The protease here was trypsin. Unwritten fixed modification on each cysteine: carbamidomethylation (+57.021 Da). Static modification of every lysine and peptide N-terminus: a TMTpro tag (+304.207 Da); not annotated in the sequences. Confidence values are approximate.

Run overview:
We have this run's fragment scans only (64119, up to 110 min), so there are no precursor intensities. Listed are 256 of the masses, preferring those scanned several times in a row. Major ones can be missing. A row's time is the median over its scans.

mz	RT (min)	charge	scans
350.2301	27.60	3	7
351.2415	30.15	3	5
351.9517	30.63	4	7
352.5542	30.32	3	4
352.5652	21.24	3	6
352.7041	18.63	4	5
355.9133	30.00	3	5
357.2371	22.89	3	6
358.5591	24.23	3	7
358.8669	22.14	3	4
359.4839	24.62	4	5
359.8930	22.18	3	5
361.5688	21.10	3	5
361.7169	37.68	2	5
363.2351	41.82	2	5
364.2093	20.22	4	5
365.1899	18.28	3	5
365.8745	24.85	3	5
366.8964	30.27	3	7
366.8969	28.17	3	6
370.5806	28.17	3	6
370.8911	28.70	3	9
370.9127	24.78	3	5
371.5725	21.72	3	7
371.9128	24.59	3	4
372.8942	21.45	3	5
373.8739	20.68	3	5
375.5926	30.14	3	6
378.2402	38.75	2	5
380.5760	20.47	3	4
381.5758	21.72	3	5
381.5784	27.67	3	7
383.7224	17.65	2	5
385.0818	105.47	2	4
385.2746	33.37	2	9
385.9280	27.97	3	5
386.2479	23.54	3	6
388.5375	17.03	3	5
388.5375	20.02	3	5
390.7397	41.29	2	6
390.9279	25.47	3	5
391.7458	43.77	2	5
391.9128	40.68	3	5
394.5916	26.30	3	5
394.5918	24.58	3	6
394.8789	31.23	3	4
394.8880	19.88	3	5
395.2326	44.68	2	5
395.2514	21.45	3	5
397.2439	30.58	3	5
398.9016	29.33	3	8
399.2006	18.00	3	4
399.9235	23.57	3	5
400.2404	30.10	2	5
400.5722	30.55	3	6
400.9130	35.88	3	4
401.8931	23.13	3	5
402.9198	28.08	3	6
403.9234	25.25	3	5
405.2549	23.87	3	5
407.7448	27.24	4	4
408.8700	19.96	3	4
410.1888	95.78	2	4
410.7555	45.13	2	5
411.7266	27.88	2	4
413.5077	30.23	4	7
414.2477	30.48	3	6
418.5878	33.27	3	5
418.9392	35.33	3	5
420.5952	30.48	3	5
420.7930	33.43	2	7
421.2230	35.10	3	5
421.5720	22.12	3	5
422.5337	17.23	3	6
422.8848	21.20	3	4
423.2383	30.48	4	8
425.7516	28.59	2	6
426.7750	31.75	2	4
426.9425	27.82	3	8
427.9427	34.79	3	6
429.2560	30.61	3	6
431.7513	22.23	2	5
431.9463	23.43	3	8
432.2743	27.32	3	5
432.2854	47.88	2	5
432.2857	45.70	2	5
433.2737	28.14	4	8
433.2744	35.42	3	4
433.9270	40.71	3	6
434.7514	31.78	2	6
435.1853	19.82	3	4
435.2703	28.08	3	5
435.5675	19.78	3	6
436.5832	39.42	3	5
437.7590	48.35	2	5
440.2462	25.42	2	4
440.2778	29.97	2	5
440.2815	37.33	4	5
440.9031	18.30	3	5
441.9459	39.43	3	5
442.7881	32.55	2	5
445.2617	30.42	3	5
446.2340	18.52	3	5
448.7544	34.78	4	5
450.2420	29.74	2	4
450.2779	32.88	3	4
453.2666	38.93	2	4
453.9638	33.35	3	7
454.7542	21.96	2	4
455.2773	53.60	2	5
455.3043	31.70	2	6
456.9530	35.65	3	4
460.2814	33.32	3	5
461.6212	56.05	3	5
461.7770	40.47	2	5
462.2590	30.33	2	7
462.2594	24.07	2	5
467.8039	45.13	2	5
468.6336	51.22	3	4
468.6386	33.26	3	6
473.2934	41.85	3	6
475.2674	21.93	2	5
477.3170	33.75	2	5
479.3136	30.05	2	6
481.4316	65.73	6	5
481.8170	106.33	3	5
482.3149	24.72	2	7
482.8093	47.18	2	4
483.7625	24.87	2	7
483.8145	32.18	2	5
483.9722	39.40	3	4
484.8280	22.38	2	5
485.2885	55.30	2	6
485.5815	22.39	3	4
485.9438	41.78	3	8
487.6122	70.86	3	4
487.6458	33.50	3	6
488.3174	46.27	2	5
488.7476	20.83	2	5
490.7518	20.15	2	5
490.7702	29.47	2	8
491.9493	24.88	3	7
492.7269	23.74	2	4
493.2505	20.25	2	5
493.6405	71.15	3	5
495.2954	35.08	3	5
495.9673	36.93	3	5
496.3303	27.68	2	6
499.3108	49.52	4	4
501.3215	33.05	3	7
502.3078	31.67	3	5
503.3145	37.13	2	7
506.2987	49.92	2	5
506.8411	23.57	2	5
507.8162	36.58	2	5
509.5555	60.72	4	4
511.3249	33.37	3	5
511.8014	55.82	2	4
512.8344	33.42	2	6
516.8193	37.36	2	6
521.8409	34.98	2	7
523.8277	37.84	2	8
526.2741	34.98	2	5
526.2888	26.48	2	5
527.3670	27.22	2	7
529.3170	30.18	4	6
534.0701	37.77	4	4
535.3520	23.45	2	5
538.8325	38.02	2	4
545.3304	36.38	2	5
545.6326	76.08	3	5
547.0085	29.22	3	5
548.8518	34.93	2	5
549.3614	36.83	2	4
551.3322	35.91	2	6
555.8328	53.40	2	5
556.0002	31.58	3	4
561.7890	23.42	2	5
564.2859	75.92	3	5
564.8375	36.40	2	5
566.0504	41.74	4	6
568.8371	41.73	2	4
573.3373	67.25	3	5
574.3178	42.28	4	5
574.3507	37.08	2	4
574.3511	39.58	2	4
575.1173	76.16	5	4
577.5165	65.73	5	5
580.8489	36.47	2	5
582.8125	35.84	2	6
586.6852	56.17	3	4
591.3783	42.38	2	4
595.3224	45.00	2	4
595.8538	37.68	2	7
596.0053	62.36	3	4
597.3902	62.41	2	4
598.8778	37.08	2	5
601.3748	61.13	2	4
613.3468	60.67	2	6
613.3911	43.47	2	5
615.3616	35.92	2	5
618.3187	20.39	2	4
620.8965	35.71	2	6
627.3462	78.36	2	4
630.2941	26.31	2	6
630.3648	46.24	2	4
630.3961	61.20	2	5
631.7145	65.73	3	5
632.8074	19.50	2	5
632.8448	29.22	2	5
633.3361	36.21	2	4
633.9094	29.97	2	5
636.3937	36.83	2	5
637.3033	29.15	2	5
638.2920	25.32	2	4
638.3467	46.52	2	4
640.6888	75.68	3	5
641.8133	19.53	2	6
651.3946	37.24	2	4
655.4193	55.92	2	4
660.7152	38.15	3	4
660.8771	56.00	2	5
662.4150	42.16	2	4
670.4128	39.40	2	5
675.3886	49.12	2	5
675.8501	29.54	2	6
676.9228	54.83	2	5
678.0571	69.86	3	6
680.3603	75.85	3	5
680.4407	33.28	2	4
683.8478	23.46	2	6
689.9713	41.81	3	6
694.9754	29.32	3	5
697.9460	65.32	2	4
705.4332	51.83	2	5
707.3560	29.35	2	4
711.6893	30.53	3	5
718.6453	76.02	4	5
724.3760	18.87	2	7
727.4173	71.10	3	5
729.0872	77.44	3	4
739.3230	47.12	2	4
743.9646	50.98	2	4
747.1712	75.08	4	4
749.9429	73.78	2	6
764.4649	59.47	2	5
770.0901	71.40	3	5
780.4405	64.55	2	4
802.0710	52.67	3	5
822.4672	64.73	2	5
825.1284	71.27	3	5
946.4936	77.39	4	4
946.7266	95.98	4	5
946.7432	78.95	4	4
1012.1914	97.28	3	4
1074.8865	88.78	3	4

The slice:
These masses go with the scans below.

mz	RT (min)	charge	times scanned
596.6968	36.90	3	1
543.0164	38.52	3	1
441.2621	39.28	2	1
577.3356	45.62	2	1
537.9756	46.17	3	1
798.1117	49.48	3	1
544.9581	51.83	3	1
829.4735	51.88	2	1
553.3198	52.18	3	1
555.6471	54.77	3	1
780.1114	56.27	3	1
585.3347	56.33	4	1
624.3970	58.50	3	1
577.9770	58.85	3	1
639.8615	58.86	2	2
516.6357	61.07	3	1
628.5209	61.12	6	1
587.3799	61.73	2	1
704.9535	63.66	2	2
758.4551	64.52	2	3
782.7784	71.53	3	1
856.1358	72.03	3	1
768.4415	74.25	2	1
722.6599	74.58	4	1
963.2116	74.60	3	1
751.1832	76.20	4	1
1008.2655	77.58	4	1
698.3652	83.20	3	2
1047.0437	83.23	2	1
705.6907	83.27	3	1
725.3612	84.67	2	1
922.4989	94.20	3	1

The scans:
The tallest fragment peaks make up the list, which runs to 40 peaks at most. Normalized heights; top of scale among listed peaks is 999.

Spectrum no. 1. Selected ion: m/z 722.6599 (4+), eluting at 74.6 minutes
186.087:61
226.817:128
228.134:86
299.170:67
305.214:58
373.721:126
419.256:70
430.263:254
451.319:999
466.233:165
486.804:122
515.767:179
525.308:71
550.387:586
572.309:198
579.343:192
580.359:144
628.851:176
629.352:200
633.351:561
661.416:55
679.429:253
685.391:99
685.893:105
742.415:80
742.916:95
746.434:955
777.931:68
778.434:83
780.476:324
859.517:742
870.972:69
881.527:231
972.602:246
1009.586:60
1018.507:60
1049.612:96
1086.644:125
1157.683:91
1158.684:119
Leading candidate: MQTEHVILLNAQGVPTGTLEK
Posterior probability: 99%
Interpreted peaks:
186.087:61 (?)
226.817:128 (?)
228.134:86 (?)
299.170:67 (internal LNA)
305.214:58 (whole tag)
373.721:126 (?)
419.256:70 (?)
430.263:254 (?)
451.319:999 (y1)
466.233:165 (b5++)
486.804:122 (?)
515.767:179 (b6++)
525.308:71 (y7++)
550.387:586 (?)
572.309:198 (b7++)
579.343:192 (?)
580.359:144 (y2)
628.851:176 (b8++)
629.352:200 (b8++ M+1)
633.351:561 (?)
661.416:55 (?)
679.429:253 (?)
685.391:99 (b9++)
685.893:105 (b9++ M+1)
742.415:80 (b10++)
742.916:95 (b10++ M+1)
746.434:955 (?)
777.931:68 (b11++)
778.434:83 (b11++ M+1)
780.476:324 (?)
859.517:742 (?)
870.972:69 (?)
881.527:231 (?)
972.602:246 (?)
1009.586:60 (?)
1018.507:60 (?)
1049.612:96 (y7)
1086.644:125 (?)
1157.683:91 (?)
1158.684:119 (?)

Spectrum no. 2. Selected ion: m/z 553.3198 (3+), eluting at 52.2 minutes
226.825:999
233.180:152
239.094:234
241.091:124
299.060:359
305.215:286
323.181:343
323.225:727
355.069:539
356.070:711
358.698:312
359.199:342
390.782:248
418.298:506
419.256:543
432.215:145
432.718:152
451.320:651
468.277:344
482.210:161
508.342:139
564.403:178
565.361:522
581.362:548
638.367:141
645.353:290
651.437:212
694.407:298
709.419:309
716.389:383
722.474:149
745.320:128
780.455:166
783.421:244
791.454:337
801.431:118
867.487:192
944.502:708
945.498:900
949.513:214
Leading candidate: LYQASPEGGK
Posterior probability: 99%
Interpreted peaks:
226.825:999 (?)
233.180:152 (?)
239.094:234 (?)
241.091:124 (?)
299.060:359 (?)
305.215:286 (whole tag)
323.181:343 (?)
323.225:727 (?)
355.069:539 (?)
356.070:711 (?)
358.698:312 (?)
359.199:342 (?)
390.782:248 (?)
418.298:506 (b1)
419.256:543 (?)
432.215:145 (?)
432.718:152 (?)
451.320:651 (y1)
468.277:344 (?)
482.210:161 (?)
508.342:139 (y2)
564.403:178 (?)
565.361:522 (y3)
581.362:548 (b2)
638.367:141 (?)
645.353:290 (?)
651.437:212 (?)
694.407:298 (y4)
709.419:309 (b3)
716.389:383 (?)
722.474:149 (?)
745.320:128 (?)
780.455:166 (b4)
783.421:244 (?)
791.454:337 (y5)
801.431:118 (?)
867.487:192 (b5)
944.502:708 (?)
945.498:900 (?)
949.513:214 (y7)
Looks chimeric with: NPEAM(ox)AASLK (3+), giving 564.403 y2 | 645.353 b3 | 651.437 y3 | 716.389 b4 | 722.474 y4

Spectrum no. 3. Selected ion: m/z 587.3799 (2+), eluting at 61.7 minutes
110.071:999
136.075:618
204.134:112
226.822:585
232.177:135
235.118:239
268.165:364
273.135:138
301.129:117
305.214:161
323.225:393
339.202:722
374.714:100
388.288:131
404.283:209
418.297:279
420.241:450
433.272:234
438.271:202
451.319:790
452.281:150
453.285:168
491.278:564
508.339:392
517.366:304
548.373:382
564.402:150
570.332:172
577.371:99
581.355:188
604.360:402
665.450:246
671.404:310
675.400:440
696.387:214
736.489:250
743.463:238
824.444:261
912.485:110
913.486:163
Leading candidate: no peptide assigned

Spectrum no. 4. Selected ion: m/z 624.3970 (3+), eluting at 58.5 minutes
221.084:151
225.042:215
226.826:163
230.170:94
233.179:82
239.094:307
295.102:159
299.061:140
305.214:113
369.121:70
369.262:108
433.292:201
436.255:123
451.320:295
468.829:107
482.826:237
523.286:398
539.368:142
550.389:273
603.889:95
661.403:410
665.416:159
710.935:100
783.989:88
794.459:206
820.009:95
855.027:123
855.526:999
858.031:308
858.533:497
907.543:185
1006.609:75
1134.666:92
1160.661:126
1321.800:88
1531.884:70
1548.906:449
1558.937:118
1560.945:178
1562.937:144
Leading candidate: KQVLEDVK
Posterior probability: 99%
Interpreted peaks:
221.084:151 (?)
225.042:215 (?)
226.826:163 (?)
230.170:94 (?)
233.179:82 (?)
239.094:307 (?)
295.102:159 (?)
299.061:140 (?)
305.214:113 (whole tag)
369.121:70 (?)
369.262:108 (b1++)
433.292:201 (b2++)
436.255:123 (?)
451.320:295 (y1)
468.829:107 (?)
482.826:237 (b3++)
523.286:398 (?)
539.368:142 (b4++)
550.389:273 (y2)
603.889:95 (b5++)
661.403:410 (b6++)
665.416:159 (y3)
710.935:100 (b7++)
783.989:88 (?)
794.459:206 (y4)
820.009:95 (?)
855.027:123 (?)
855.526:999 (?)
858.031:308 (?)
858.533:497 (?)
907.543:185 (y5)
1006.609:75 (y6)
1134.666:92 (y7)
1160.661:126 (?)
1321.800:88 (b6)
1531.884:70 (?)
1548.906:449 (?)
1558.937:118 (?)
1560.945:178 (?)
1562.937:144 (?)

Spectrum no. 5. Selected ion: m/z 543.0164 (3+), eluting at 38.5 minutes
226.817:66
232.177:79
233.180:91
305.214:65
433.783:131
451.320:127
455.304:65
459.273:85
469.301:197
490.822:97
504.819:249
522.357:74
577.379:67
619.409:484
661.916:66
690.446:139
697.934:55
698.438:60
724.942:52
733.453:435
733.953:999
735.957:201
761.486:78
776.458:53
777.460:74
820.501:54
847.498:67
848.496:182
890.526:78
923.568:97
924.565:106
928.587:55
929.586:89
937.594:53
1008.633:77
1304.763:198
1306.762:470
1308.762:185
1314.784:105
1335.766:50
Leading candidate: KEAAPAK
Posterior probability: 99%
Interpreted peaks:
226.817:66 (?)
232.177:79 (?)
233.180:91 (?)
305.214:65 (whole tag)
433.783:131 (b2++)
451.320:127 (y1)
455.304:65 (?)
459.273:85 (?)
469.301:197 (b3++)
490.822:97 (?)
504.819:249 (b4++)
522.357:74 (y2)
577.379:67 (?)
619.409:484 (y3)
661.916:66 (?)
690.446:139 (y4)
697.934:55 (?)
698.438:60 (?)
724.942:52 (?)
733.453:435 (?)
733.953:999 (?)
735.957:201 (?)
761.486:78 (y5)
776.458:53 (?)
777.460:74 (?)
820.501:54 (?)
847.498:67 (?)
848.496:182 (?)
890.526:78 (y6)
923.568:97 (?)
924.565:106 (?)
928.587:55 (?)
929.586:89 (?)
937.594:53 (b3)
1008.633:77 (b4)
1304.763:198 (?)
1306.762:470 (?)
1308.762:185 (?)
1314.784:105 (?)
1335.766:50 (?)

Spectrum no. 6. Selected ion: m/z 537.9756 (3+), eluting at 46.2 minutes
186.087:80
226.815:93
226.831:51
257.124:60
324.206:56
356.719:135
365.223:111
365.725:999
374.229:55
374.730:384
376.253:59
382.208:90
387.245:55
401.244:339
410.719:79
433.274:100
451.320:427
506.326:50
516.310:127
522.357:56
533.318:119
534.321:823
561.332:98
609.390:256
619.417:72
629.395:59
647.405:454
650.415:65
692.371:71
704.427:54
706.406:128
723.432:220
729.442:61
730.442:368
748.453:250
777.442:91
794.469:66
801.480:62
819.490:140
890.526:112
Leading candidate: GAAGMAGAAGAAK
Posterior probability: 90%
Interpreted peaks:
186.087:80 (?)
226.815:93 (?)
226.831:51 (?)
257.124:60 (?)
324.206:56 (?)
356.719:135 (?)
365.223:111 (?)
365.725:999 (?)
374.229:55 (?)
374.730:384 (?)
376.253:59 (?)
382.208:90 (?)
387.245:55 (?)
401.244:339 (?)
410.719:79 (?)
433.274:100 (b2)
451.320:427 (y1)
506.326:50 (?)
516.310:127 (?)
522.357:56 (y2)
533.318:119 (?)
534.321:823 (?)
561.332:98 (b4)
609.390:256 (?)
619.417:72 (?)
629.395:59 (?)
647.405:454 (?)
650.415:65 (y4)
692.371:71 (b5)
704.427:54 (y5-NH3)
706.406:128 (?)
723.432:220 (?)
729.442:61 (?)
730.442:368 (?)
748.453:250 (?)
777.442:91 (?)
794.469:66 (?)
801.480:62 (?)
819.490:140 (?)
890.526:112 (?)
Looks chimeric with: AGTITAANASK (3+), giving 534.321 b3 | 609.390 y3 | 647.405 b4 | 723.432 y4 | 748.453 b5 | 794.469 y5 | 819.490 b6 | 890.526 b7

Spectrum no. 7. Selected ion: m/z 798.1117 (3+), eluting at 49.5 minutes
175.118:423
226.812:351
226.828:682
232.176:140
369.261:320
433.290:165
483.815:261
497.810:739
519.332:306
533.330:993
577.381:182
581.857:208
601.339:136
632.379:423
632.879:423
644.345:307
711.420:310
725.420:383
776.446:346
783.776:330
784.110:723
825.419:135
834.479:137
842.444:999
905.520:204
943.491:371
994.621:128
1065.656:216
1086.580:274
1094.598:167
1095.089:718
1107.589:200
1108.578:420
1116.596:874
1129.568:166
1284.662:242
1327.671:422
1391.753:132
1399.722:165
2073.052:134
Leading candidate: KQEAPTWTPTPNTR(cit)R
Posterior probability: 99%
Interpreted peaks:
175.118:423 (y1)
226.812:351 (?)
226.828:682 (?)
232.176:140 (?)
369.261:320 (b1++)
433.290:165 (b2++)
483.815:261 (?)
497.810:739 (b3++)
519.332:306 (?)
533.330:993 (b4++)
577.381:182 (?)
581.857:208 (b5++)
601.339:136 (?)
632.379:423 (b6++)
632.879:423 (b6++ M+1)
644.345:307 (y5)
711.420:310 (?)
725.420:383 (b7++)
776.446:346 (?)
783.776:330 (?)
784.110:723 (?)
825.419:135 (y7-NH3)
834.479:137 (?)
842.444:999 (y7)
905.520:204 (?)
943.491:371 (y8)
994.621:128 (b3)
1065.656:216 (b4)
1086.580:274 (?)
1094.598:167 (?)
1095.089:718 (?)
1107.589:200 (?)
1108.578:420 (?)
1116.596:874 (?)
1129.568:166 (y9)
1284.662:242 (?)
1327.671:422 (y11)
1391.753:132 (?)
1399.722:165 (?)
2073.052:134 (?)

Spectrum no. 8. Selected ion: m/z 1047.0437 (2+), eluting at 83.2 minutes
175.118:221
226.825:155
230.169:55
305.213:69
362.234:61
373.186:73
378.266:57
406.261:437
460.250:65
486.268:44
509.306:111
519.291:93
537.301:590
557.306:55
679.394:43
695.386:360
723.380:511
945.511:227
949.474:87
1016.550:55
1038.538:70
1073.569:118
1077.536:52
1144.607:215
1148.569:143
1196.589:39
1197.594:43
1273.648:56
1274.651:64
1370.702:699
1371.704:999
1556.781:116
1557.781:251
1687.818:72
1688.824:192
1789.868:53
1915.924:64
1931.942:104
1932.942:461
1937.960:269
Leading candidate: TMWPEAGAPGAFIAVDR
Posterior probability: 99%
Interpreted peaks:
175.118:221 (y1)
226.825:155 (?)
230.169:55 (?)
305.213:69 (whole tag)
362.234:61 (?)
373.186:73 (internal PGAF)
378.266:57 (a1)
406.261:437 (b1)
460.250:65 (y4)
486.268:44 (internal PGAFI)
509.306:111 (a2)
519.291:93 (b2-H2O)
537.301:590 (b2)
557.306:55 (internal PGAFIA)
679.394:43 (?)
695.386:360 (a3)
723.380:511 (b3)
945.511:227 (y9)
949.474:87 (b5)
1016.550:55 (y10)
1038.538:70 (?)
1073.569:118 (y11)
1077.536:52 (b7)
1144.607:215 (y12)
1148.569:143 (b8)
1196.589:39 (?)
1197.594:43 (?)
1273.648:56 (y13)
1274.651:64 (y13 M+1)
1370.702:699 (y14)
1371.704:999 (y14 M+1)
1556.781:116 (y15)
1557.781:251 (?)
1687.818:72 (y16)
1688.824:192 (?)
1789.868:53 (?)
1915.924:64 (?)
1931.942:104 (?)
1932.942:461 (?)
1937.960:269 (?)

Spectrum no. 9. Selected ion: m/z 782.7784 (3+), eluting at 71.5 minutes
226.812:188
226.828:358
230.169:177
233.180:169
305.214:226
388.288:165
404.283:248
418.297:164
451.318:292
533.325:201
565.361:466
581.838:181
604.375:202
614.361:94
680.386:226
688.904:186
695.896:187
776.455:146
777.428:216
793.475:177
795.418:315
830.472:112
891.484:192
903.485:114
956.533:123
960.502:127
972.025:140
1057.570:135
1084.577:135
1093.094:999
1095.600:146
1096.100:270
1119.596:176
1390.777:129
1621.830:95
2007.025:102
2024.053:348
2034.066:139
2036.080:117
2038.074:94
Leading candidate: VEFDKYYLDNK
Posterior probability: 99%
Interpreted peaks:
226.812:188 (?)
226.828:358 (?)
230.169:177 (?)
233.180:169 (?)
305.214:226 (whole tag)
388.288:165 (?)
404.283:248 (b1)
418.297:164 (?)
451.318:292 (y1)
533.325:201 (b2)
565.361:466 (y2)
581.838:181 (?)
604.375:202 (?)
614.361:94 (b5++)
680.386:226 (b3)
688.904:186 (?)
695.896:187 (b6++)
776.455:146 (y7++)
777.428:216 (b7++)
793.475:177 (y4)
795.418:315 (b4)
830.472:112 (?)
891.484:192 (b9++)
903.485:114 (?)
956.533:123 (y5)
960.502:127 (?)
972.025:140 (y10++)
1057.570:135 (?)
1084.577:135 (?)
1093.094:999 (?)
1095.600:146 (?)
1096.100:270 (?)
1119.596:176 (y6)
1390.777:129 (b6)
1621.830:95 (?)
2007.025:102 (?)
2024.053:348 (?)
2034.066:139 (?)
2036.080:117 (?)
2038.074:94 (?)

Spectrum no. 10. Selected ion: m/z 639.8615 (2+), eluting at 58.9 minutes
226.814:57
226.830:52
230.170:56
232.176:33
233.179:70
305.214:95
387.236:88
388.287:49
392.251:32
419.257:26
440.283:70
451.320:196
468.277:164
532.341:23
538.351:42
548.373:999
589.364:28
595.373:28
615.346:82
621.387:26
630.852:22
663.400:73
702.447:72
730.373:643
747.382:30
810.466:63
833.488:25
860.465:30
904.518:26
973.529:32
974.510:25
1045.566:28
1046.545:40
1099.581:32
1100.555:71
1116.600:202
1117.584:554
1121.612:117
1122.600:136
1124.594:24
Leading candidate: NLGLMAAER
Posterior probability: 75%
Not ruled out: NIGLMAAER (15%)
Interpreted peaks (first sequence):
226.814:57 (?)
226.830:52 (?)
230.170:56 (?)
232.176:33 (?)
233.179:70 (?)
305.214:95 (whole tag)
387.236:88 (?)
388.287:49 (?)
392.251:32 (?)
419.257:26 (b1)
440.283:70 (?)
451.320:196 (?)
468.277:164 (?)
532.341:23 (b2)
538.351:42 (?)
548.373:999 (?)
589.364:28 (b3)
595.373:28 (?)
615.346:82 (?)
621.387:26 (?)
630.852:22 (precursor-H2O++)
663.400:73 (?)
702.447:72 (b4)
730.373:643 (?)
747.382:30 (y7)
810.466:63 (?)
833.488:25 (b5)
860.465:30 (y8)
904.518:26 (b6)
973.529:32 (?)
974.510:25 (?)
1045.566:28 (?)
1046.545:40 (?)
1099.581:32 (?)
1100.555:71 (?)
1116.600:202 (?)
1117.584:554 (?)
1121.612:117 (?)
1122.600:136 (?)
1124.594:24 (?)

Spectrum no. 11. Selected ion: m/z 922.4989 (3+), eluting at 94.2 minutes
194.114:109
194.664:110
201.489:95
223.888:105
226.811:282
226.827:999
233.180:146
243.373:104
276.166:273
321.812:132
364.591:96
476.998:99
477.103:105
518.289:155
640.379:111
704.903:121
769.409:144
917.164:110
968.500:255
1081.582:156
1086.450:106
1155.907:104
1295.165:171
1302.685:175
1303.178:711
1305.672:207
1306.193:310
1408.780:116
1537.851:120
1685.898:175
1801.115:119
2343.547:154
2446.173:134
Leading candidate: TESFAQLFEESLKEIETR
Posterior probability: 90%
Interpreted peaks:
194.114:109 (?)
194.664:110 (?)
201.489:95 (?)
223.888:105 (?)
226.811:282 (?)
226.827:999 (?)
233.180:146 (?)
243.373:104 (?)
276.166:273 (y2)
321.812:132 (?)
364.591:96 (?)
476.998:99 (?)
477.103:105 (?)
518.289:155 (y4)
640.379:111 (y8++)
704.903:121 (y9++)
769.409:144 (b4)
917.164:110 (?)
968.500:255 (b6)
1081.582:156 (b7)
1086.450:106 (?)
1155.907:104 (?)
1295.165:171 (?)
1302.685:175 (?)
1303.178:711 (?)
1305.672:207 (?)
1306.193:310 (?)
1408.780:116 (y9)
1537.851:120 (y10)
1685.898:175 (?)
1801.115:119 (?)
2343.547:154 (?)
2446.173:134 (?)

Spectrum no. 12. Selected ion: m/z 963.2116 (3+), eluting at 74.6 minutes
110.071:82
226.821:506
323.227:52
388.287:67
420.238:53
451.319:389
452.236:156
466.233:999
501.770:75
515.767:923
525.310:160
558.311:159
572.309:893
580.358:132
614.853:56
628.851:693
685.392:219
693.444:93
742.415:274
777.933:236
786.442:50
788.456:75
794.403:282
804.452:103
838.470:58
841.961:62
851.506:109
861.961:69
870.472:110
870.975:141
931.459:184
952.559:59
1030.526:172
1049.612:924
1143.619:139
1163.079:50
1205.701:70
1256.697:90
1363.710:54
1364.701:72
Same neutral mass as scan 1, in a different charge state and at about the same time. The peaks in common include scan 1's b8++, b9++, b10++, b11++, y1, y2, y7 and y7++.
Leading candidate: MQTEHVILLNAQGVPTGTLEK
Posterior probability: 99%
Interpreted peaks:
110.071:82 (imm H)
226.821:506 (?)
323.227:52 (?)
388.287:67 (?)
420.238:53 (?)
451.319:389 (y1)
452.236:156 (?)
466.233:999 (b5++)
501.770:75 (?)
515.767:923 (b6++)
525.310:160 (y7++)
558.311:159 (?)
572.309:893 (b7++)
580.358:132 (y2)
614.853:56 (?)
628.851:693 (b8++)
685.392:219 (b9++)
693.444:93 (y3)
742.415:274 (b10++)
777.933:236 (b11++)
786.442:50 (?)
788.456:75 (?)
794.403:282 (b4)
804.452:103 (?)
838.470:58 (?)
841.961:62 (b12++)
851.506:109 (y5)
861.961:69 (b13-NH3++)
870.472:110 (b13++)
870.975:141 (b13++ M+1)
931.459:184 (b5)
952.559:59 (y6)
1030.526:172 (b6)
1049.612:924 (y7)
1143.619:139 (b7)
1163.079:50 (?)
1205.701:70 (y9)
1256.697:90 (b8)
1363.710:54 (?)
1364.701:72 (?)

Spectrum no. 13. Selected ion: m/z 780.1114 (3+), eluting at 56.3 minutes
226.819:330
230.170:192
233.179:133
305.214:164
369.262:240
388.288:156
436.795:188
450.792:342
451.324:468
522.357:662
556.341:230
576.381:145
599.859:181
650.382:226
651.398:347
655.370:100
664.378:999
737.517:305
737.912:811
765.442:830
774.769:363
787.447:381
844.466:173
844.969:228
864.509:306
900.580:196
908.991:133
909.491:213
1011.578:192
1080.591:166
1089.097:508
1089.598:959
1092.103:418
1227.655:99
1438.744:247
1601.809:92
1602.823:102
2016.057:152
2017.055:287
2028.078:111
Leading candidate: KYPNSEFVNEAK
Posterior probability: 99%
Interpreted peaks:
226.819:330 (?)
230.170:192 (?)
233.179:133 (?)
305.214:164 (whole tag)
369.262:240 (b1++)
388.288:156 (?)
436.795:188 (?)
450.792:342 (b2++)
451.324:468 (y1)
522.357:662 (y2)
556.341:230 (b4++)
576.381:145 (?)
599.859:181 (b5++)
650.382:226 (?)
651.398:347 (y3)
655.370:100 (b6-H2O++)
664.378:999 (b6++)
737.517:305 (b1)
737.912:811 (b7++)
765.442:830 (y4)
774.769:363 (?)
787.447:381 (b8++)
844.466:173 (b9++)
844.969:228 (b9++ M+1)
864.509:306 (y5)
900.580:196 (b2)
908.991:133 (b10++)
909.491:213 (b10++ M+1)
1011.578:192 (y6)
1080.591:166 (?)
1089.097:508 (?)
1089.598:959 (?)
1092.103:418 (?)
1227.655:99 (y8)
1438.744:247 (y10)
1601.809:92 (y11)
1602.823:102 (y11 M+1)
2016.057:152 (?)
2017.055:287 (?)
2028.078:111 (?)

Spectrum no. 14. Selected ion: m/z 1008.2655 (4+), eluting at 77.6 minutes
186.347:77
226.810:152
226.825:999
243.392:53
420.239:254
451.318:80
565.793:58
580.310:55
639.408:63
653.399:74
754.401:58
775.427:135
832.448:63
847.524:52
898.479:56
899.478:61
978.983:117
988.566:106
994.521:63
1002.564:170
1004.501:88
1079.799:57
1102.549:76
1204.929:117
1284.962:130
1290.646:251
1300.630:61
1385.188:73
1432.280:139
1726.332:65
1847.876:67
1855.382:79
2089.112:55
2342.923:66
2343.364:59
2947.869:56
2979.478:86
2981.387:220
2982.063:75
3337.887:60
Leading candidate: none found

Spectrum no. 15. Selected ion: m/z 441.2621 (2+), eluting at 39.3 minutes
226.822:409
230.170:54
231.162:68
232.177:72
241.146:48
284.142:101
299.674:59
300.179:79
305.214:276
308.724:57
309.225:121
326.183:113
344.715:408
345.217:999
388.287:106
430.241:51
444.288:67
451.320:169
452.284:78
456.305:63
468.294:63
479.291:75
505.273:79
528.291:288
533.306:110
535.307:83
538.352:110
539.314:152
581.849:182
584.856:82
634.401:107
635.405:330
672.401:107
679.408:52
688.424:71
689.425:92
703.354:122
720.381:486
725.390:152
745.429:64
Leading candidate: no peptide assigned

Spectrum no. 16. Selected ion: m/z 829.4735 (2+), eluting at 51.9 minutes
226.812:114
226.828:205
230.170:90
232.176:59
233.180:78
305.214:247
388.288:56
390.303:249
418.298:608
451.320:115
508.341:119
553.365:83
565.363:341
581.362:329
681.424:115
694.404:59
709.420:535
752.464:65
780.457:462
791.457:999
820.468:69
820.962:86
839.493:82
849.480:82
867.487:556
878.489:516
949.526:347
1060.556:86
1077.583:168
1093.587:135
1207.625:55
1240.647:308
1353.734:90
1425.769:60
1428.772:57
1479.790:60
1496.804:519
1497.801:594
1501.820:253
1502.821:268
Same neutral mass as scan 2, in a different charge state and at about the same time. The peaks in common include scan 2's b4, b5, y1, y2, y3, y4, y5 and y7.
Leading candidate: LYQASPEGGK
Posterior probability: 99%
Interpreted peaks:
226.812:114 (?)
226.828:205 (?)
230.170:90 (?)
232.176:59 (?)
233.180:78 (?)
305.214:247 (whole tag)
388.288:56 (?)
390.303:249 (a1)
418.298:608 (b1)
451.320:115 (y1)
508.341:119 (y2)
553.365:83 (a2)
565.363:341 (y3)
581.362:329 (b2)
681.424:115 (a3)
694.404:59 (y4)
709.420:535 (b3)
752.464:65 (a4)
780.457:462 (b4)
791.457:999 (y5)
820.468:69 (precursor-H2O++)
820.962:86 (precursor-NH3++)
839.493:82 (a5)
849.480:82 (b5-H2O)
867.487:556 (b5)
878.489:516 (y6)
949.526:347 (y7)
1060.556:86 (y8-NH3)
1077.583:168 (y8)
1093.587:135 (b7)
1207.625:55 (b9)
1240.647:308 (y9)
1353.734:90 (?)
1425.769:60 (?)
1428.772:57 (?)
1479.790:60 (?)
1496.804:519 (?)
1497.801:594 (?)
1501.820:253 (?)
1502.821:268 (?)

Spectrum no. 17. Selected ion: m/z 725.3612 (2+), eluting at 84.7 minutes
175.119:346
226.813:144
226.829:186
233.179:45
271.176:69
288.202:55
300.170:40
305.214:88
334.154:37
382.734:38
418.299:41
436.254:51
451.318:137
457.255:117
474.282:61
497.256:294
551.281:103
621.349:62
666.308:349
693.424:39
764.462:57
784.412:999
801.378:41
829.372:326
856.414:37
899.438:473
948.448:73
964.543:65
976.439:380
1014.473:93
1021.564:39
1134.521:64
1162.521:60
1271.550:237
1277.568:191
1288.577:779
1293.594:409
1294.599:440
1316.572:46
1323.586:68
Leading candidate: MDDYFWLR
Posterior probability: 99%
Interpreted peaks:
175.119:346 (y1)
226.813:144 (?)
226.829:186 (?)
233.179:45 (?)
271.176:69 (y2-NH3)
288.202:55 (y2)
300.170:40 (internal WL)
305.214:88 (whole tag)
334.154:37 (internal FW)
382.734:38 (?)
418.299:41 (?)
436.254:51 (b1)
451.318:137 (?)
457.255:117 (y3-NH3)
474.282:61 (y3)
497.256:294 (?)
551.281:103 (b2)
621.349:62 (y4)
666.308:349 (b3)
693.424:39 (?)
764.462:57 (?)
784.412:999 (y5)
801.378:41 (a4)
829.372:326 (b4)
856.414:37 (?)
899.438:473 (y6)
948.448:73 (a5)
964.543:65 (?)
976.439:380 (b5)
1014.473:93 (y7)
1021.564:39 (?)
1134.521:64 (a6)
1162.521:60 (b6)
1271.550:237 (?)
1277.568:191 (?)
1288.577:779 (?)
1293.594:409 (?)
1294.599:440 (?)
1316.572:46 (?)
1323.586:68 (?)

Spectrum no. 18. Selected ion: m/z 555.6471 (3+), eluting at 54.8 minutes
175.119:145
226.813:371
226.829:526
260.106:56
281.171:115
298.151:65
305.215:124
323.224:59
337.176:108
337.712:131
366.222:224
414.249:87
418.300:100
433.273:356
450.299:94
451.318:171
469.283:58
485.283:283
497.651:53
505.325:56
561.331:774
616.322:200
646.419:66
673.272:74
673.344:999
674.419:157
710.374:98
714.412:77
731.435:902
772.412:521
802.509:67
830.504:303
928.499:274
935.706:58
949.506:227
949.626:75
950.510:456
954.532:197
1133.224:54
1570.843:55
Leading candidate: unidentified

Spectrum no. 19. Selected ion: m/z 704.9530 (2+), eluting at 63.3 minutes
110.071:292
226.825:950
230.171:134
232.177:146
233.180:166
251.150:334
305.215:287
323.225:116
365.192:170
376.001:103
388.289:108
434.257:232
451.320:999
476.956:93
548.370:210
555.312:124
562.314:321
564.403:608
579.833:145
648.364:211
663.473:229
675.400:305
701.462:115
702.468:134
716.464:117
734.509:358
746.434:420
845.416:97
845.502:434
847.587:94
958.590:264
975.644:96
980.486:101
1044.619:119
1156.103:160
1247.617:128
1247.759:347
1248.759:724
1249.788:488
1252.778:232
Leading candidate: EQIAVLK
Posterior probability: 99%
Interpreted peaks:
110.071:292 (?)
226.825:950 (?)
230.171:134 (?)
232.177:146 (?)
233.180:166 (?)
251.150:334 (?)
305.215:287 (whole tag)
323.225:116 (?)
365.192:170 (?)
376.001:103 (?)
388.289:108 (?)
434.257:232 (b1)
451.320:999 (y1)
476.956:93 (?)
548.370:210 (?)
555.312:124 (?)
562.314:321 (b2)
564.403:608 (y2)
579.833:145 (?)
648.364:211 (?)
663.473:229 (y3)
675.400:305 (b3)
701.462:115 (?)
702.468:134 (?)
716.464:117 (?)
734.509:358 (y4)
746.434:420 (b4)
845.416:97 (?)
845.502:434 (b5)
847.587:94 (y5)
958.590:264 (b6)
975.644:96 (y6)
980.486:101 (?)
1044.619:119 (?)
1156.103:160 (?)
1247.617:128 (?)
1247.759:347 (?)
1248.759:724 (?)
1249.788:488 (?)
1252.778:232 (?)

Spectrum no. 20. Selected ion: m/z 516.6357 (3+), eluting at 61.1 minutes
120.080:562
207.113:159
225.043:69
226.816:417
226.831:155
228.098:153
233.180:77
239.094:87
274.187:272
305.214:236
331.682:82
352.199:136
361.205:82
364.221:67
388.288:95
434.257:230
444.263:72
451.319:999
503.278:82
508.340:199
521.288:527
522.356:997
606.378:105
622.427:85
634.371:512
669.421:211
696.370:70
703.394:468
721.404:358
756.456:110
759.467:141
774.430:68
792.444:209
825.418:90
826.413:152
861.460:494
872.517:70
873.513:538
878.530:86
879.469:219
Leading candidate: ESLSASFAK
Posterior probability: 99%
Interpreted peaks:
120.080:562 (imm F)
207.113:159 (?)
225.043:69 (?)
226.816:417 (?)
226.831:155 (?)
228.098:153 (?)
233.180:77 (?)
239.094:87 (?)
274.187:272 (?)
305.214:236 (whole tag)
331.682:82 (?)
352.199:136 (?)
361.205:82 (?)
364.221:67 (?)
388.288:95 (?)
434.257:230 (b1)
444.263:72 (?)
451.319:999 (y1)
503.278:82 (b2-H2O)
508.340:199 (?)
521.288:527 (b2)
522.356:997 (y2)
606.378:105 (a3)
622.427:85 (?)
634.371:512 (b3)
669.421:211 (y3)
696.370:70 (?)
703.394:468 (b4-H2O)
721.404:358 (b4)
756.456:110 (y4)
759.467:141 (?)
774.430:68 (b5-H2O)
792.444:209 (b5)
825.418:90 (?)
826.413:152 (?)
861.460:494 (b6-H2O)
872.517:70 (?)
873.513:538 (?)
878.530:86 (?)
879.469:219 (b6)

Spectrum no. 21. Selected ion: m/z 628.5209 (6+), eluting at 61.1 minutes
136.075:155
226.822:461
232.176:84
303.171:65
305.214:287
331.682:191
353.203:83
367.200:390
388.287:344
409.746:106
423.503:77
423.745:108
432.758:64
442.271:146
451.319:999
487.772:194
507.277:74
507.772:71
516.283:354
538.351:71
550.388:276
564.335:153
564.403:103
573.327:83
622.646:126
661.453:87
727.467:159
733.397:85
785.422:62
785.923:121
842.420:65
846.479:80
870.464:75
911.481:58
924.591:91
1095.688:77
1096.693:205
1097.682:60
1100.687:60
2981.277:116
Leading candidate: HYGALQGLNKAETAEKYGDEQVK
Posterior probability: 90%
Interpreted peaks:
136.075:155 (imm Y)
226.822:461 (?)
232.176:84 (?)
303.171:65 (b2++)
305.214:287 (whole tag)
331.682:191 (b3++)
353.203:83 (?)
367.200:390 (b4++)
388.287:344 (?)
409.746:106 (?)
423.503:77 (?)
423.745:108 (b5++)
432.758:64 (?)
442.271:146 (b1)
451.319:999 (y1)
487.772:194 (b6++)
507.277:74 (b7-H2O++)
507.772:71 (b7-NH3++)
516.283:354 (b7++)
538.351:71 (?)
550.388:276 (y2)
564.335:153 (b10+++)
564.403:103 (?)
573.327:83 (?)
622.646:126 (?)
661.453:87 (?)
727.467:159 (?)
733.397:85 (b4)
785.422:62 (?)
785.923:121 (?)
842.420:65 (?)
846.479:80 (b5)
870.464:75 (?)
911.481:58 (?)
924.591:91 (?)
1095.688:77 (?)
1096.693:205 (?)
1097.682:60 (?)
1100.687:60 (?)
2981.277:116 (?)

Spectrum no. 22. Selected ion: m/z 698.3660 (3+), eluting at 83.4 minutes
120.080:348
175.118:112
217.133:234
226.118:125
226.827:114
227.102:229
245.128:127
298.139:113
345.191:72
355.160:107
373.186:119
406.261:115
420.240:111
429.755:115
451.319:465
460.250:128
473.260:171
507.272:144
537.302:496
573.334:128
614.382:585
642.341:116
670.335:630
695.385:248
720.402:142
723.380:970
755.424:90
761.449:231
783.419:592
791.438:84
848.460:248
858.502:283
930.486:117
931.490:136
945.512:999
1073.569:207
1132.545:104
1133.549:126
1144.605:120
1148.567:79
Same neutral mass as scan 8, in a different charge state and at about the same time. The peaks in common include scan 8's b2, b3, b8, y1, y4, y9, y11 and y12.
Leading candidate: TMWPEAGAPGAFIAVDR
Posterior probability: 99%
Interpreted peaks:
120.080:348 (imm F)
175.118:112 (y1)
217.133:234 (?)
226.118:125 (internal GAP)
226.827:114 (?)
227.102:229 (internal PE)
245.128:127 (?)
298.139:113 (internal PEA)
345.191:72 (?)
355.160:107 (internal PEAG)
373.186:119 (internal PGAF)
406.261:115 (b1)
420.240:111 (?)
429.755:115 (?)
451.319:465 (?)
460.250:128 (y4)
473.260:171 (y9++)
507.272:144 (?)
537.302:496 (b2)
573.334:128 (y5)
614.382:585 (?)
642.341:116 (?)
670.335:630 (?)
695.385:248 (a3)
720.402:142 (y6)
723.380:970 (b3)
755.424:90 (?)
761.449:231 (?)
783.419:592 (?)
791.438:84 (y7)
848.460:248 (y8)
858.502:283 (?)
930.486:117 (?)
931.490:136 (?)
945.512:999 (y9)
1073.569:207 (y11)
1132.545:104 (?)
1133.549:126 (?)
1144.605:120 (y12)
1148.567:79 (b8)

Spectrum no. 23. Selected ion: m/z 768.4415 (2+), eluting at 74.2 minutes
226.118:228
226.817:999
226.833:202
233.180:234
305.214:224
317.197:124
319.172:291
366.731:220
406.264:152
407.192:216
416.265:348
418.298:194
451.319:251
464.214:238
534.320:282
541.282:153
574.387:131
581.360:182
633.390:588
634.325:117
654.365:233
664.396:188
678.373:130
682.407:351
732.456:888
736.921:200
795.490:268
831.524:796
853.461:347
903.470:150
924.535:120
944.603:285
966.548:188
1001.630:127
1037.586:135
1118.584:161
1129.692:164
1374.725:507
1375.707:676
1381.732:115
Leading candidate: TQVVVLGAGPAGY
Posterior probability: 99%
Interpreted peaks:
226.118:228 (internal AGP)
226.817:999 (?)
226.833:202 (?)
233.180:234 (?)
305.214:224 (whole tag)
317.197:124 (?)
319.172:291 (?)
366.731:220 (?)
406.264:152 (b1)
407.192:216 (y4)
416.265:348 (?)
418.298:194 (?)
451.319:251 (?)
464.214:238 (y5)
534.320:282 (b2)
541.282:153 (?)
574.387:131 (?)
581.360:182 (?)
633.390:588 (b3)
634.325:117 (?)
654.365:233 (?)
664.396:188 (?)
678.373:130 (?)
682.407:351 (?)
732.456:888 (b4)
736.921:200 (?)
795.490:268 (?)
831.524:796 (b5)
853.461:347 (?)
903.470:150 (?)
924.535:120 (?)
944.603:285 (b6)
966.548:188 (?)
1001.630:127 (b7)
1037.586:135 (?)
1118.584:161 (?)
1129.692:164 (b9)
1374.725:507 (?)
1375.707:676 (?)
1381.732:115 (?)

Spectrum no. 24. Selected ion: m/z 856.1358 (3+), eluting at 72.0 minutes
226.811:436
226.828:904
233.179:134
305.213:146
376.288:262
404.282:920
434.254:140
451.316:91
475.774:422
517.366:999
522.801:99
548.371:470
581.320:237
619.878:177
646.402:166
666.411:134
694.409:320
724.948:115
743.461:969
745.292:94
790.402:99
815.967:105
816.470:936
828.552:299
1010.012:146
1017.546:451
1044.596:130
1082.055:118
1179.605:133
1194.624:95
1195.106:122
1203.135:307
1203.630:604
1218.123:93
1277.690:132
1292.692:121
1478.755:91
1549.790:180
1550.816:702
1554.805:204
Leading candidate: VIEQGNVMVLGGDMRDPK
Posterior probability: 99%
Interpreted peaks:
226.811:436 (?)
226.828:904 (?)
233.179:134 (?)
305.213:146 (whole tag)
376.288:262 (a1)
404.282:920 (b1)
434.254:140 (?)
451.316:91 (y1)
475.774:422 (y5++)
517.366:999 (b2)
522.801:99 (?)
548.371:470 (y2)
581.320:237 (?)
619.878:177 (?)
646.402:166 (b3)
666.411:134 (?)
694.409:320 (?)
724.948:115 (?)
743.461:969 (?)
745.292:94 (?)
790.402:99 (?)
815.967:105 (?)
816.470:936 (?)
828.552:299 (?)
1010.012:146 (b16++)
1017.546:451 (?)
1044.596:130 (b7)
1082.055:118 (y17++)
1179.605:133 (y8)
1194.624:95 (?)
1195.106:122 (?)
1203.135:307 (?)
1203.630:604 (?)
1218.123:93 (?)
1277.690:132 (?)
1292.692:121 (y9)
1478.755:91 (?)
1549.790:180 (?)
1550.816:702 (?)
1554.805:204 (?)

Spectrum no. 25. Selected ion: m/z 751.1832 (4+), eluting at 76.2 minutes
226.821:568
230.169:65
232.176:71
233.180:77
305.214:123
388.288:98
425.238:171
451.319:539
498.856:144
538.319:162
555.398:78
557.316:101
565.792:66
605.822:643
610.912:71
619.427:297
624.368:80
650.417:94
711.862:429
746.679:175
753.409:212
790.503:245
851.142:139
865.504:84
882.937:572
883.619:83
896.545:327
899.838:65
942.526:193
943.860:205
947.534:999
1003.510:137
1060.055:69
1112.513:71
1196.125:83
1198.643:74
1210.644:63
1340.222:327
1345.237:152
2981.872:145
Leading candidate: TAFEVSRDPDNLDQLLKK
Posterior probability: 99%
Interpreted peaks:
226.821:568 (?)
230.169:65 (?)
232.176:71 (?)
233.180:77 (?)
305.214:123 (whole tag)
388.288:98 (?)
425.238:171 (?)
451.319:539 (y1)
498.856:144 (y3++)
538.319:162 (?)
555.398:78 (y4++)
557.316:101 (?)
565.792:66 (?)
605.822:643 (b8++)
610.912:71 (y5-NH3++)
619.427:297 (y5++)
624.368:80 (b3)
650.417:94 (?)
711.862:429 (b10++)
746.679:175 (precursor-H2O++++)
753.409:212 (b4)
790.503:245 (y8++)
851.142:139 (b17+++)
865.504:84 (?)
882.937:572 (b13++)
883.619:83 (y2)
896.545:327 (y10++)
899.838:65 (?)
942.526:193 (?)
943.860:205 (?)
947.534:999 (?)
1003.510:137 (b15++)
1060.055:69 (b16++)
1112.513:71 (?)
1196.125:83 (?)
1198.643:74 (?)
1210.644:63 (b8)
1340.222:327 (?)
1345.237:152 (?)
2981.872:145 (?)

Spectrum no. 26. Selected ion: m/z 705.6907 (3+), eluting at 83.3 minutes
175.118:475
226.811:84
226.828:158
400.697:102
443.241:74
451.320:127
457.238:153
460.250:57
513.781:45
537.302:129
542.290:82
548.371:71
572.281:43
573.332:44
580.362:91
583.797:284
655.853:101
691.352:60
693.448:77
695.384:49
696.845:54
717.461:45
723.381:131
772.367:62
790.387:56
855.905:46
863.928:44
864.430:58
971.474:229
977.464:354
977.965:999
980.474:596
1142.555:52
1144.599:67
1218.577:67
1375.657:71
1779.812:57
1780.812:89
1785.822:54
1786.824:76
Leading candidate: TMWPEAGAPGAFIAVDR with a sodium ion in place of a proton (+21.982 Da); the site is not settled
Posterior probability: 40%
Not ruled out: another sequence or form (60%)
Interpreted peaks:
175.118:475 (y1)
226.811:84 (?)
226.828:158 (?)
400.697:102 (?)
443.241:74 (?)
451.320:127 (?)
457.238:153 (?)
460.250:57 (y4)
513.781:45 (?)
537.302:129 (b2)
542.290:82 (?)
548.371:71 (?)
572.281:43 (?)
573.332:44 (y5)
580.362:91 (?)
583.797:284 (?)
655.853:101 (?)
691.352:60 (?)
693.448:77 (?)
695.384:49 (a3)
696.845:54 (y14++)
717.461:45 (?)
723.381:131 (b3)
772.367:62 (?)
790.387:56 (?)
855.905:46 (?)
863.928:44 (?)
864.430:58 (?)
971.474:229 (?)
977.464:354 (?)
977.965:999 (?)
980.474:596 (?)
1142.555:52 (?)
1144.599:67 (y12)
1218.577:67 (?)
1375.657:71 (y14-NH3)
1779.812:57 (?)
1780.812:89 (?)
1785.822:54 (?)
1786.824:76 (?)

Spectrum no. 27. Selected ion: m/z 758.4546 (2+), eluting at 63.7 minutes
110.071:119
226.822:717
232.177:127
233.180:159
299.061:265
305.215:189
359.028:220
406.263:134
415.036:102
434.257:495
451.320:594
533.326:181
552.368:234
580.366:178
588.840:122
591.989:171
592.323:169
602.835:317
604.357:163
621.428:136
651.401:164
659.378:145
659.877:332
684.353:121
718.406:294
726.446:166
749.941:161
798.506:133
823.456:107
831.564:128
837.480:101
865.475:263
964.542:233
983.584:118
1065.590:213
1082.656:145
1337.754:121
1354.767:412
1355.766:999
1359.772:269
Leading candidate: EVANFVTK
Posterior probability: 99%
Interpreted peaks:
110.071:119 (?)
226.822:717 (?)
232.177:127 (?)
233.180:159 (?)
299.061:265 (?)
305.215:189 (whole tag)
359.028:220 (?)
406.263:134 (a1)
415.036:102 (?)
434.257:495 (b1)
451.320:594 (y1)
533.326:181 (b2)
552.368:234 (y2)
580.366:178 (?)
588.840:122 (?)
591.989:171 (?)
592.323:169 (?)
602.835:317 (?)
604.357:163 (b3)
621.428:136 (?)
651.401:164 (?)
659.378:145 (?)
659.877:332 (?)
684.353:121 (?)
718.406:294 (b4)
726.446:166 (?)
749.941:161 (precursor-NH3++)
798.506:133 (y4)
823.456:107 (?)
831.564:128 (?)
837.480:101 (a5)
865.475:263 (b5)
964.542:233 (b6)
983.584:118 (y6)
1065.590:213 (b7)
1082.656:145 (y7)
1337.754:121 (?)
1354.767:412 (?)
1355.766:999 (?)
1359.772:269 (?)

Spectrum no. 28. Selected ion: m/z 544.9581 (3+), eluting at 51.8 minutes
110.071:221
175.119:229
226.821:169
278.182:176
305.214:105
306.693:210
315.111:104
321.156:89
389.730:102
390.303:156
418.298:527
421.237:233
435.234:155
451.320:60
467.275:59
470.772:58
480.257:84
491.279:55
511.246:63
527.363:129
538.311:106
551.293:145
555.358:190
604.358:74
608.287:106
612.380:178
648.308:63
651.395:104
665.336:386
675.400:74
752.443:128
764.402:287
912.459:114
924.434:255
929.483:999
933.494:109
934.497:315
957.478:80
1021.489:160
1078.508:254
Leading candidate: LHGPCVNATGFR
Posterior probability: 99%
Interpreted peaks:
110.071:221 (imm H)
175.119:229 (y1)
226.821:169 (?)
278.182:176 (b2++)
305.214:105 (whole tag)
306.693:210 (b3++)
315.111:104 (internal GPC)
321.156:89 (?)
389.730:102 (?)
390.303:156 (a1)
418.298:527 (b1)
421.237:233 (?)
435.234:155 (b5++)
451.320:60 (?)
467.275:59 (?)
470.772:58 (?)
480.257:84 (y4)
491.279:55 (?)
511.246:63 (y9++)
527.363:129 (a2)
538.311:106 (?)
551.293:145 (y5)
555.358:190 (b2)
604.358:74 (?)
608.287:106 (y11++)
612.380:178 (b3)
648.308:63 (y6-NH3)
651.395:104 (?)
665.336:386 (y6)
675.400:74 (?)
752.443:128 (?)
764.402:287 (y7)
912.459:114 (?)
924.434:255 (y8)
929.483:999 (?)
933.494:109 (?)
934.497:315 (?)
957.478:80 (?)
1021.489:160 (y9)
1078.508:254 (y10)

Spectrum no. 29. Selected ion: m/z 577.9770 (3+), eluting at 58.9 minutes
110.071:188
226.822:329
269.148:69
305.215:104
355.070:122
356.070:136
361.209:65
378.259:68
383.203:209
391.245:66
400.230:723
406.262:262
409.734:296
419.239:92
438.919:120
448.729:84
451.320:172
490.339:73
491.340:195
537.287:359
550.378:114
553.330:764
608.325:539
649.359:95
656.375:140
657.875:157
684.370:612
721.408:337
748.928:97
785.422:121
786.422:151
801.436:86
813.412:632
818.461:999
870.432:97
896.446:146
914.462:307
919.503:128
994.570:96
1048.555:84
Leading candidate: TFMETPLAHPQR
Posterior probability: 99%
Interpreted peaks:
110.071:188 (imm H)
226.822:329 (?)
269.148:69 (y4++)
305.215:104 (whole tag)
355.070:122 (?)
356.070:136 (?)
361.209:65 (y6++)
378.259:68 (?)
383.203:209 (y3-NH3)
391.245:66 (?)
400.230:723 (y3)
406.262:262 (b1)
409.734:296 (y7++)
419.239:92 (internal PLAH)
438.919:120 (?)
448.729:84 (?)
451.320:172 (?)
490.339:73 (?)
491.340:195 (?)
537.287:359 (y4)
550.378:114 (?)
553.330:764 (b2)
608.325:539 (y5)
649.359:95 (?)
656.375:140 (a3)
657.875:157 (?)
684.370:612 (b3)
721.408:337 (y6)
748.928:97 (?)
785.422:121 (a4)
786.422:151 (?)
801.436:86 (y7-NH3)
813.412:632 (b4)
818.461:999 (y7)
870.432:97 (?)
896.446:146 (b5-H2O)
914.462:307 (b5)
919.503:128 (y8)
994.570:96 (?)
1048.555:84 (y9)

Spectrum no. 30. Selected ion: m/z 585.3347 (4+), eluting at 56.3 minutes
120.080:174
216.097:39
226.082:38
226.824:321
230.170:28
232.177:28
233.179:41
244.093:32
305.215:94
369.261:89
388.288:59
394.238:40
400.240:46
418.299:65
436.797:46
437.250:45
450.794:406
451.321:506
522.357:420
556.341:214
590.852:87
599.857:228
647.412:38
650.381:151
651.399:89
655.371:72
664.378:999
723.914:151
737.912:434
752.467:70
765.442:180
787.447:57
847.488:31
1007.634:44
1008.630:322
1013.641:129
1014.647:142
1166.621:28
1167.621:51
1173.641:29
Same neutral mass as scan 13, in a different charge state and at about the same time. The peaks in common include that scan's b5++, b6++, b7++, b8++, y1, y2, y3 and y4.
Leading candidate: KYPNSEFVNEAK
Posterior probability: 99%
Interpreted peaks:
120.080:174 (imm F)
216.097:39 (internal NE-CO)
226.082:38 (internal NE-H2O)
226.824:321 (?)
230.170:28 (?)
232.177:28 (?)
233.179:41 (?)
244.093:32 (internal NE)
305.215:94 (whole tag)
369.261:89 (b1++)
388.288:59 (?)
394.238:40 (?)
400.240:46 (?)
418.299:65 (?)
436.797:46 (?)
437.250:45 (?)
450.794:406 (b2++)
451.321:506 (y1)
522.357:420 (y2)
556.341:214 (b4++)
590.852:87 (b5-H2O++)
599.857:228 (b5++)
647.412:38 (?)
650.381:151 (?)
651.399:89 (y3)
655.371:72 (b6-H2O++)
664.378:999 (b6++)
723.914:151 (?)
737.912:434 (b7++)
752.467:70 (?)
765.442:180 (y4)
787.447:57 (b8++)
847.488:31 (y5-NH3)
1007.634:44 (?)
1008.630:322 (?)
1013.641:129 (?)
1014.647:142 (?)
1166.621:28 (?)
1167.621:51 (?)
1173.641:29 (?)

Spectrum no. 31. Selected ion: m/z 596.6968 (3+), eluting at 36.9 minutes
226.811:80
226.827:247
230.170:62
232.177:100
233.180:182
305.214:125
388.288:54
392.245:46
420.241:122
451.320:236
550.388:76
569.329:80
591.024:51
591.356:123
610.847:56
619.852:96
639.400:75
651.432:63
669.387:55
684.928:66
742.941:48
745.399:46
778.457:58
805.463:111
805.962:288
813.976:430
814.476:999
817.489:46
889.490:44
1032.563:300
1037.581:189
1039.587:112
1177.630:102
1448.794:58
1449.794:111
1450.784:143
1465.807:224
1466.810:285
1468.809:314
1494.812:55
Leading candidate: DKNGNTVK
Posterior probability: 99%
Interpreted peaks:
226.811:80 (?)
226.827:247 (?)
230.170:62 (?)
232.177:100 (?)
233.180:182 (?)
305.214:125 (whole tag)
388.288:54 (?)
392.245:46 (a1)
420.241:122 (b1)
451.320:236 (y1)
550.388:76 (y2)
569.329:80 (b5++)
591.024:51 (precursor-NH3+++)
591.356:123 (?)
610.847:56 (b6-H2O++)
619.852:96 (b6++)
639.400:75 (?)
651.432:63 (y3)
669.387:55 (b7++)
684.928:66 (y7++)
742.941:48 (?)
745.399:46 (?)
778.457:58 (?)
805.463:111 (?)
805.962:288 (?)
813.976:430 (?)
814.476:999 (?)
817.489:46 (?)
889.490:44 (?)
1032.563:300 (?)
1037.581:189 (?)
1039.587:112 (?)
1177.630:102 (?)
1448.794:58 (?)
1449.794:111 (?)
1450.784:143 (?)
1465.807:224 (?)
1466.810:285 (?)
1468.809:314 (?)
1494.812:55 (?)

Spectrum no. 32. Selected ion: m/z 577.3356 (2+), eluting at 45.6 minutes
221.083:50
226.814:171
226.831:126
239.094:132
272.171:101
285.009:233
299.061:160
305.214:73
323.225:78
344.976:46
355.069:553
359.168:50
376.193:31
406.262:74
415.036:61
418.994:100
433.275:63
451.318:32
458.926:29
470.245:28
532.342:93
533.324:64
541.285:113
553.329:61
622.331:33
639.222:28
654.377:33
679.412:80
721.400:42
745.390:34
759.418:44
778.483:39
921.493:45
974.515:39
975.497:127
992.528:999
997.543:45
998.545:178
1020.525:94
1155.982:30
Leading candidate: QVFVGGSR
Posterior probability: 90%
Interpreted peaks:
221.083:50 (?)
226.814:171 (?)
226.831:126 (?)
239.094:132 (?)
272.171:101 (?)
285.009:233 (?)
299.061:160 (?)
305.214:73 (whole tag)
323.225:78 (?)
344.976:46 (?)
355.069:553 (?)
359.168:50 (y4-NH3)
376.193:31 (y4)
406.262:74 (?)
415.036:61 (?)
418.994:100 (?)
433.275:63 (b1)
451.318:32 (?)
458.926:29 (?)
470.245:28 (?)
532.342:93 (b2)
533.324:64 (?)
541.285:113 (?)
553.329:61 (?)
622.331:33 (y6)
639.222:28 (?)
654.377:33 (?)
679.412:80 (b3)
721.400:42 (y7)
745.390:34 (?)
759.418:44 (?)
778.483:39 (b4)
921.493:45 (?)
974.515:39 (?)
975.497:127 (?)
992.528:999 (?)
997.543:45 (?)
998.545:178 (?)
1020.525:94 (?)
1155.982:30 (?)

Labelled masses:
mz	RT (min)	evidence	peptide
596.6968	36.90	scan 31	DKNGNTVK
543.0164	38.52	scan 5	KEAAPAK
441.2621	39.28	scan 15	unassigned
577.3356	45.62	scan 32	QVFVGGSR
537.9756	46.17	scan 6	GAAGMAGAAGAAK
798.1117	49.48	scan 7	KQEAPTWTPTPNTR(cit)R
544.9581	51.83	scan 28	LHGPCVNATGFR
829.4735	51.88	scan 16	LYQASPEGGK
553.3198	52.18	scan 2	LYQASPEGGK
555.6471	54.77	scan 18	unassigned
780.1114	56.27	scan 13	KYPNSEFVNEAK
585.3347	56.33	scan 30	KYPNSEFVNEAK
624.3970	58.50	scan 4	KQVLEDVK
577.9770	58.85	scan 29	TFMETPLAHPQR
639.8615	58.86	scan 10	NLGLMAAER (I or L uncertain)
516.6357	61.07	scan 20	ESLSASFAK
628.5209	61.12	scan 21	HYGALQGLNKAETAEKYGDEQVK
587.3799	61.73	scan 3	unassigned
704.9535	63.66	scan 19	EQIAVLK
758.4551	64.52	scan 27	EVANFVTK
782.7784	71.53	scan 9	VEFDKYYLDNK
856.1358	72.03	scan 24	VIEQGNVMVLGGDMRDPK
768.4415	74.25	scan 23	TQVVVLGAGPAGY
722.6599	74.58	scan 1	MQTEHVILLNAQGVPTGTLEK
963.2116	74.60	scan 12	MQTEHVILLNAQGVPTGTLEK
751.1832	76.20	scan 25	TAFEVSRDPDNLDQLLKK
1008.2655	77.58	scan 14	unassigned
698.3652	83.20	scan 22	TMWPEAGAPGAFIAVDR
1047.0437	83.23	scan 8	TMWPEAGAPGAFIAVDR
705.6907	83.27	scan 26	TMWPEAGAPGAFIAVDR with a sodium ion in place of a proton (+21.982 Da); the site is not settled (only a guess)
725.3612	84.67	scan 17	MDDYFWLR
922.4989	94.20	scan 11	TESFAQLFEESLKEIETR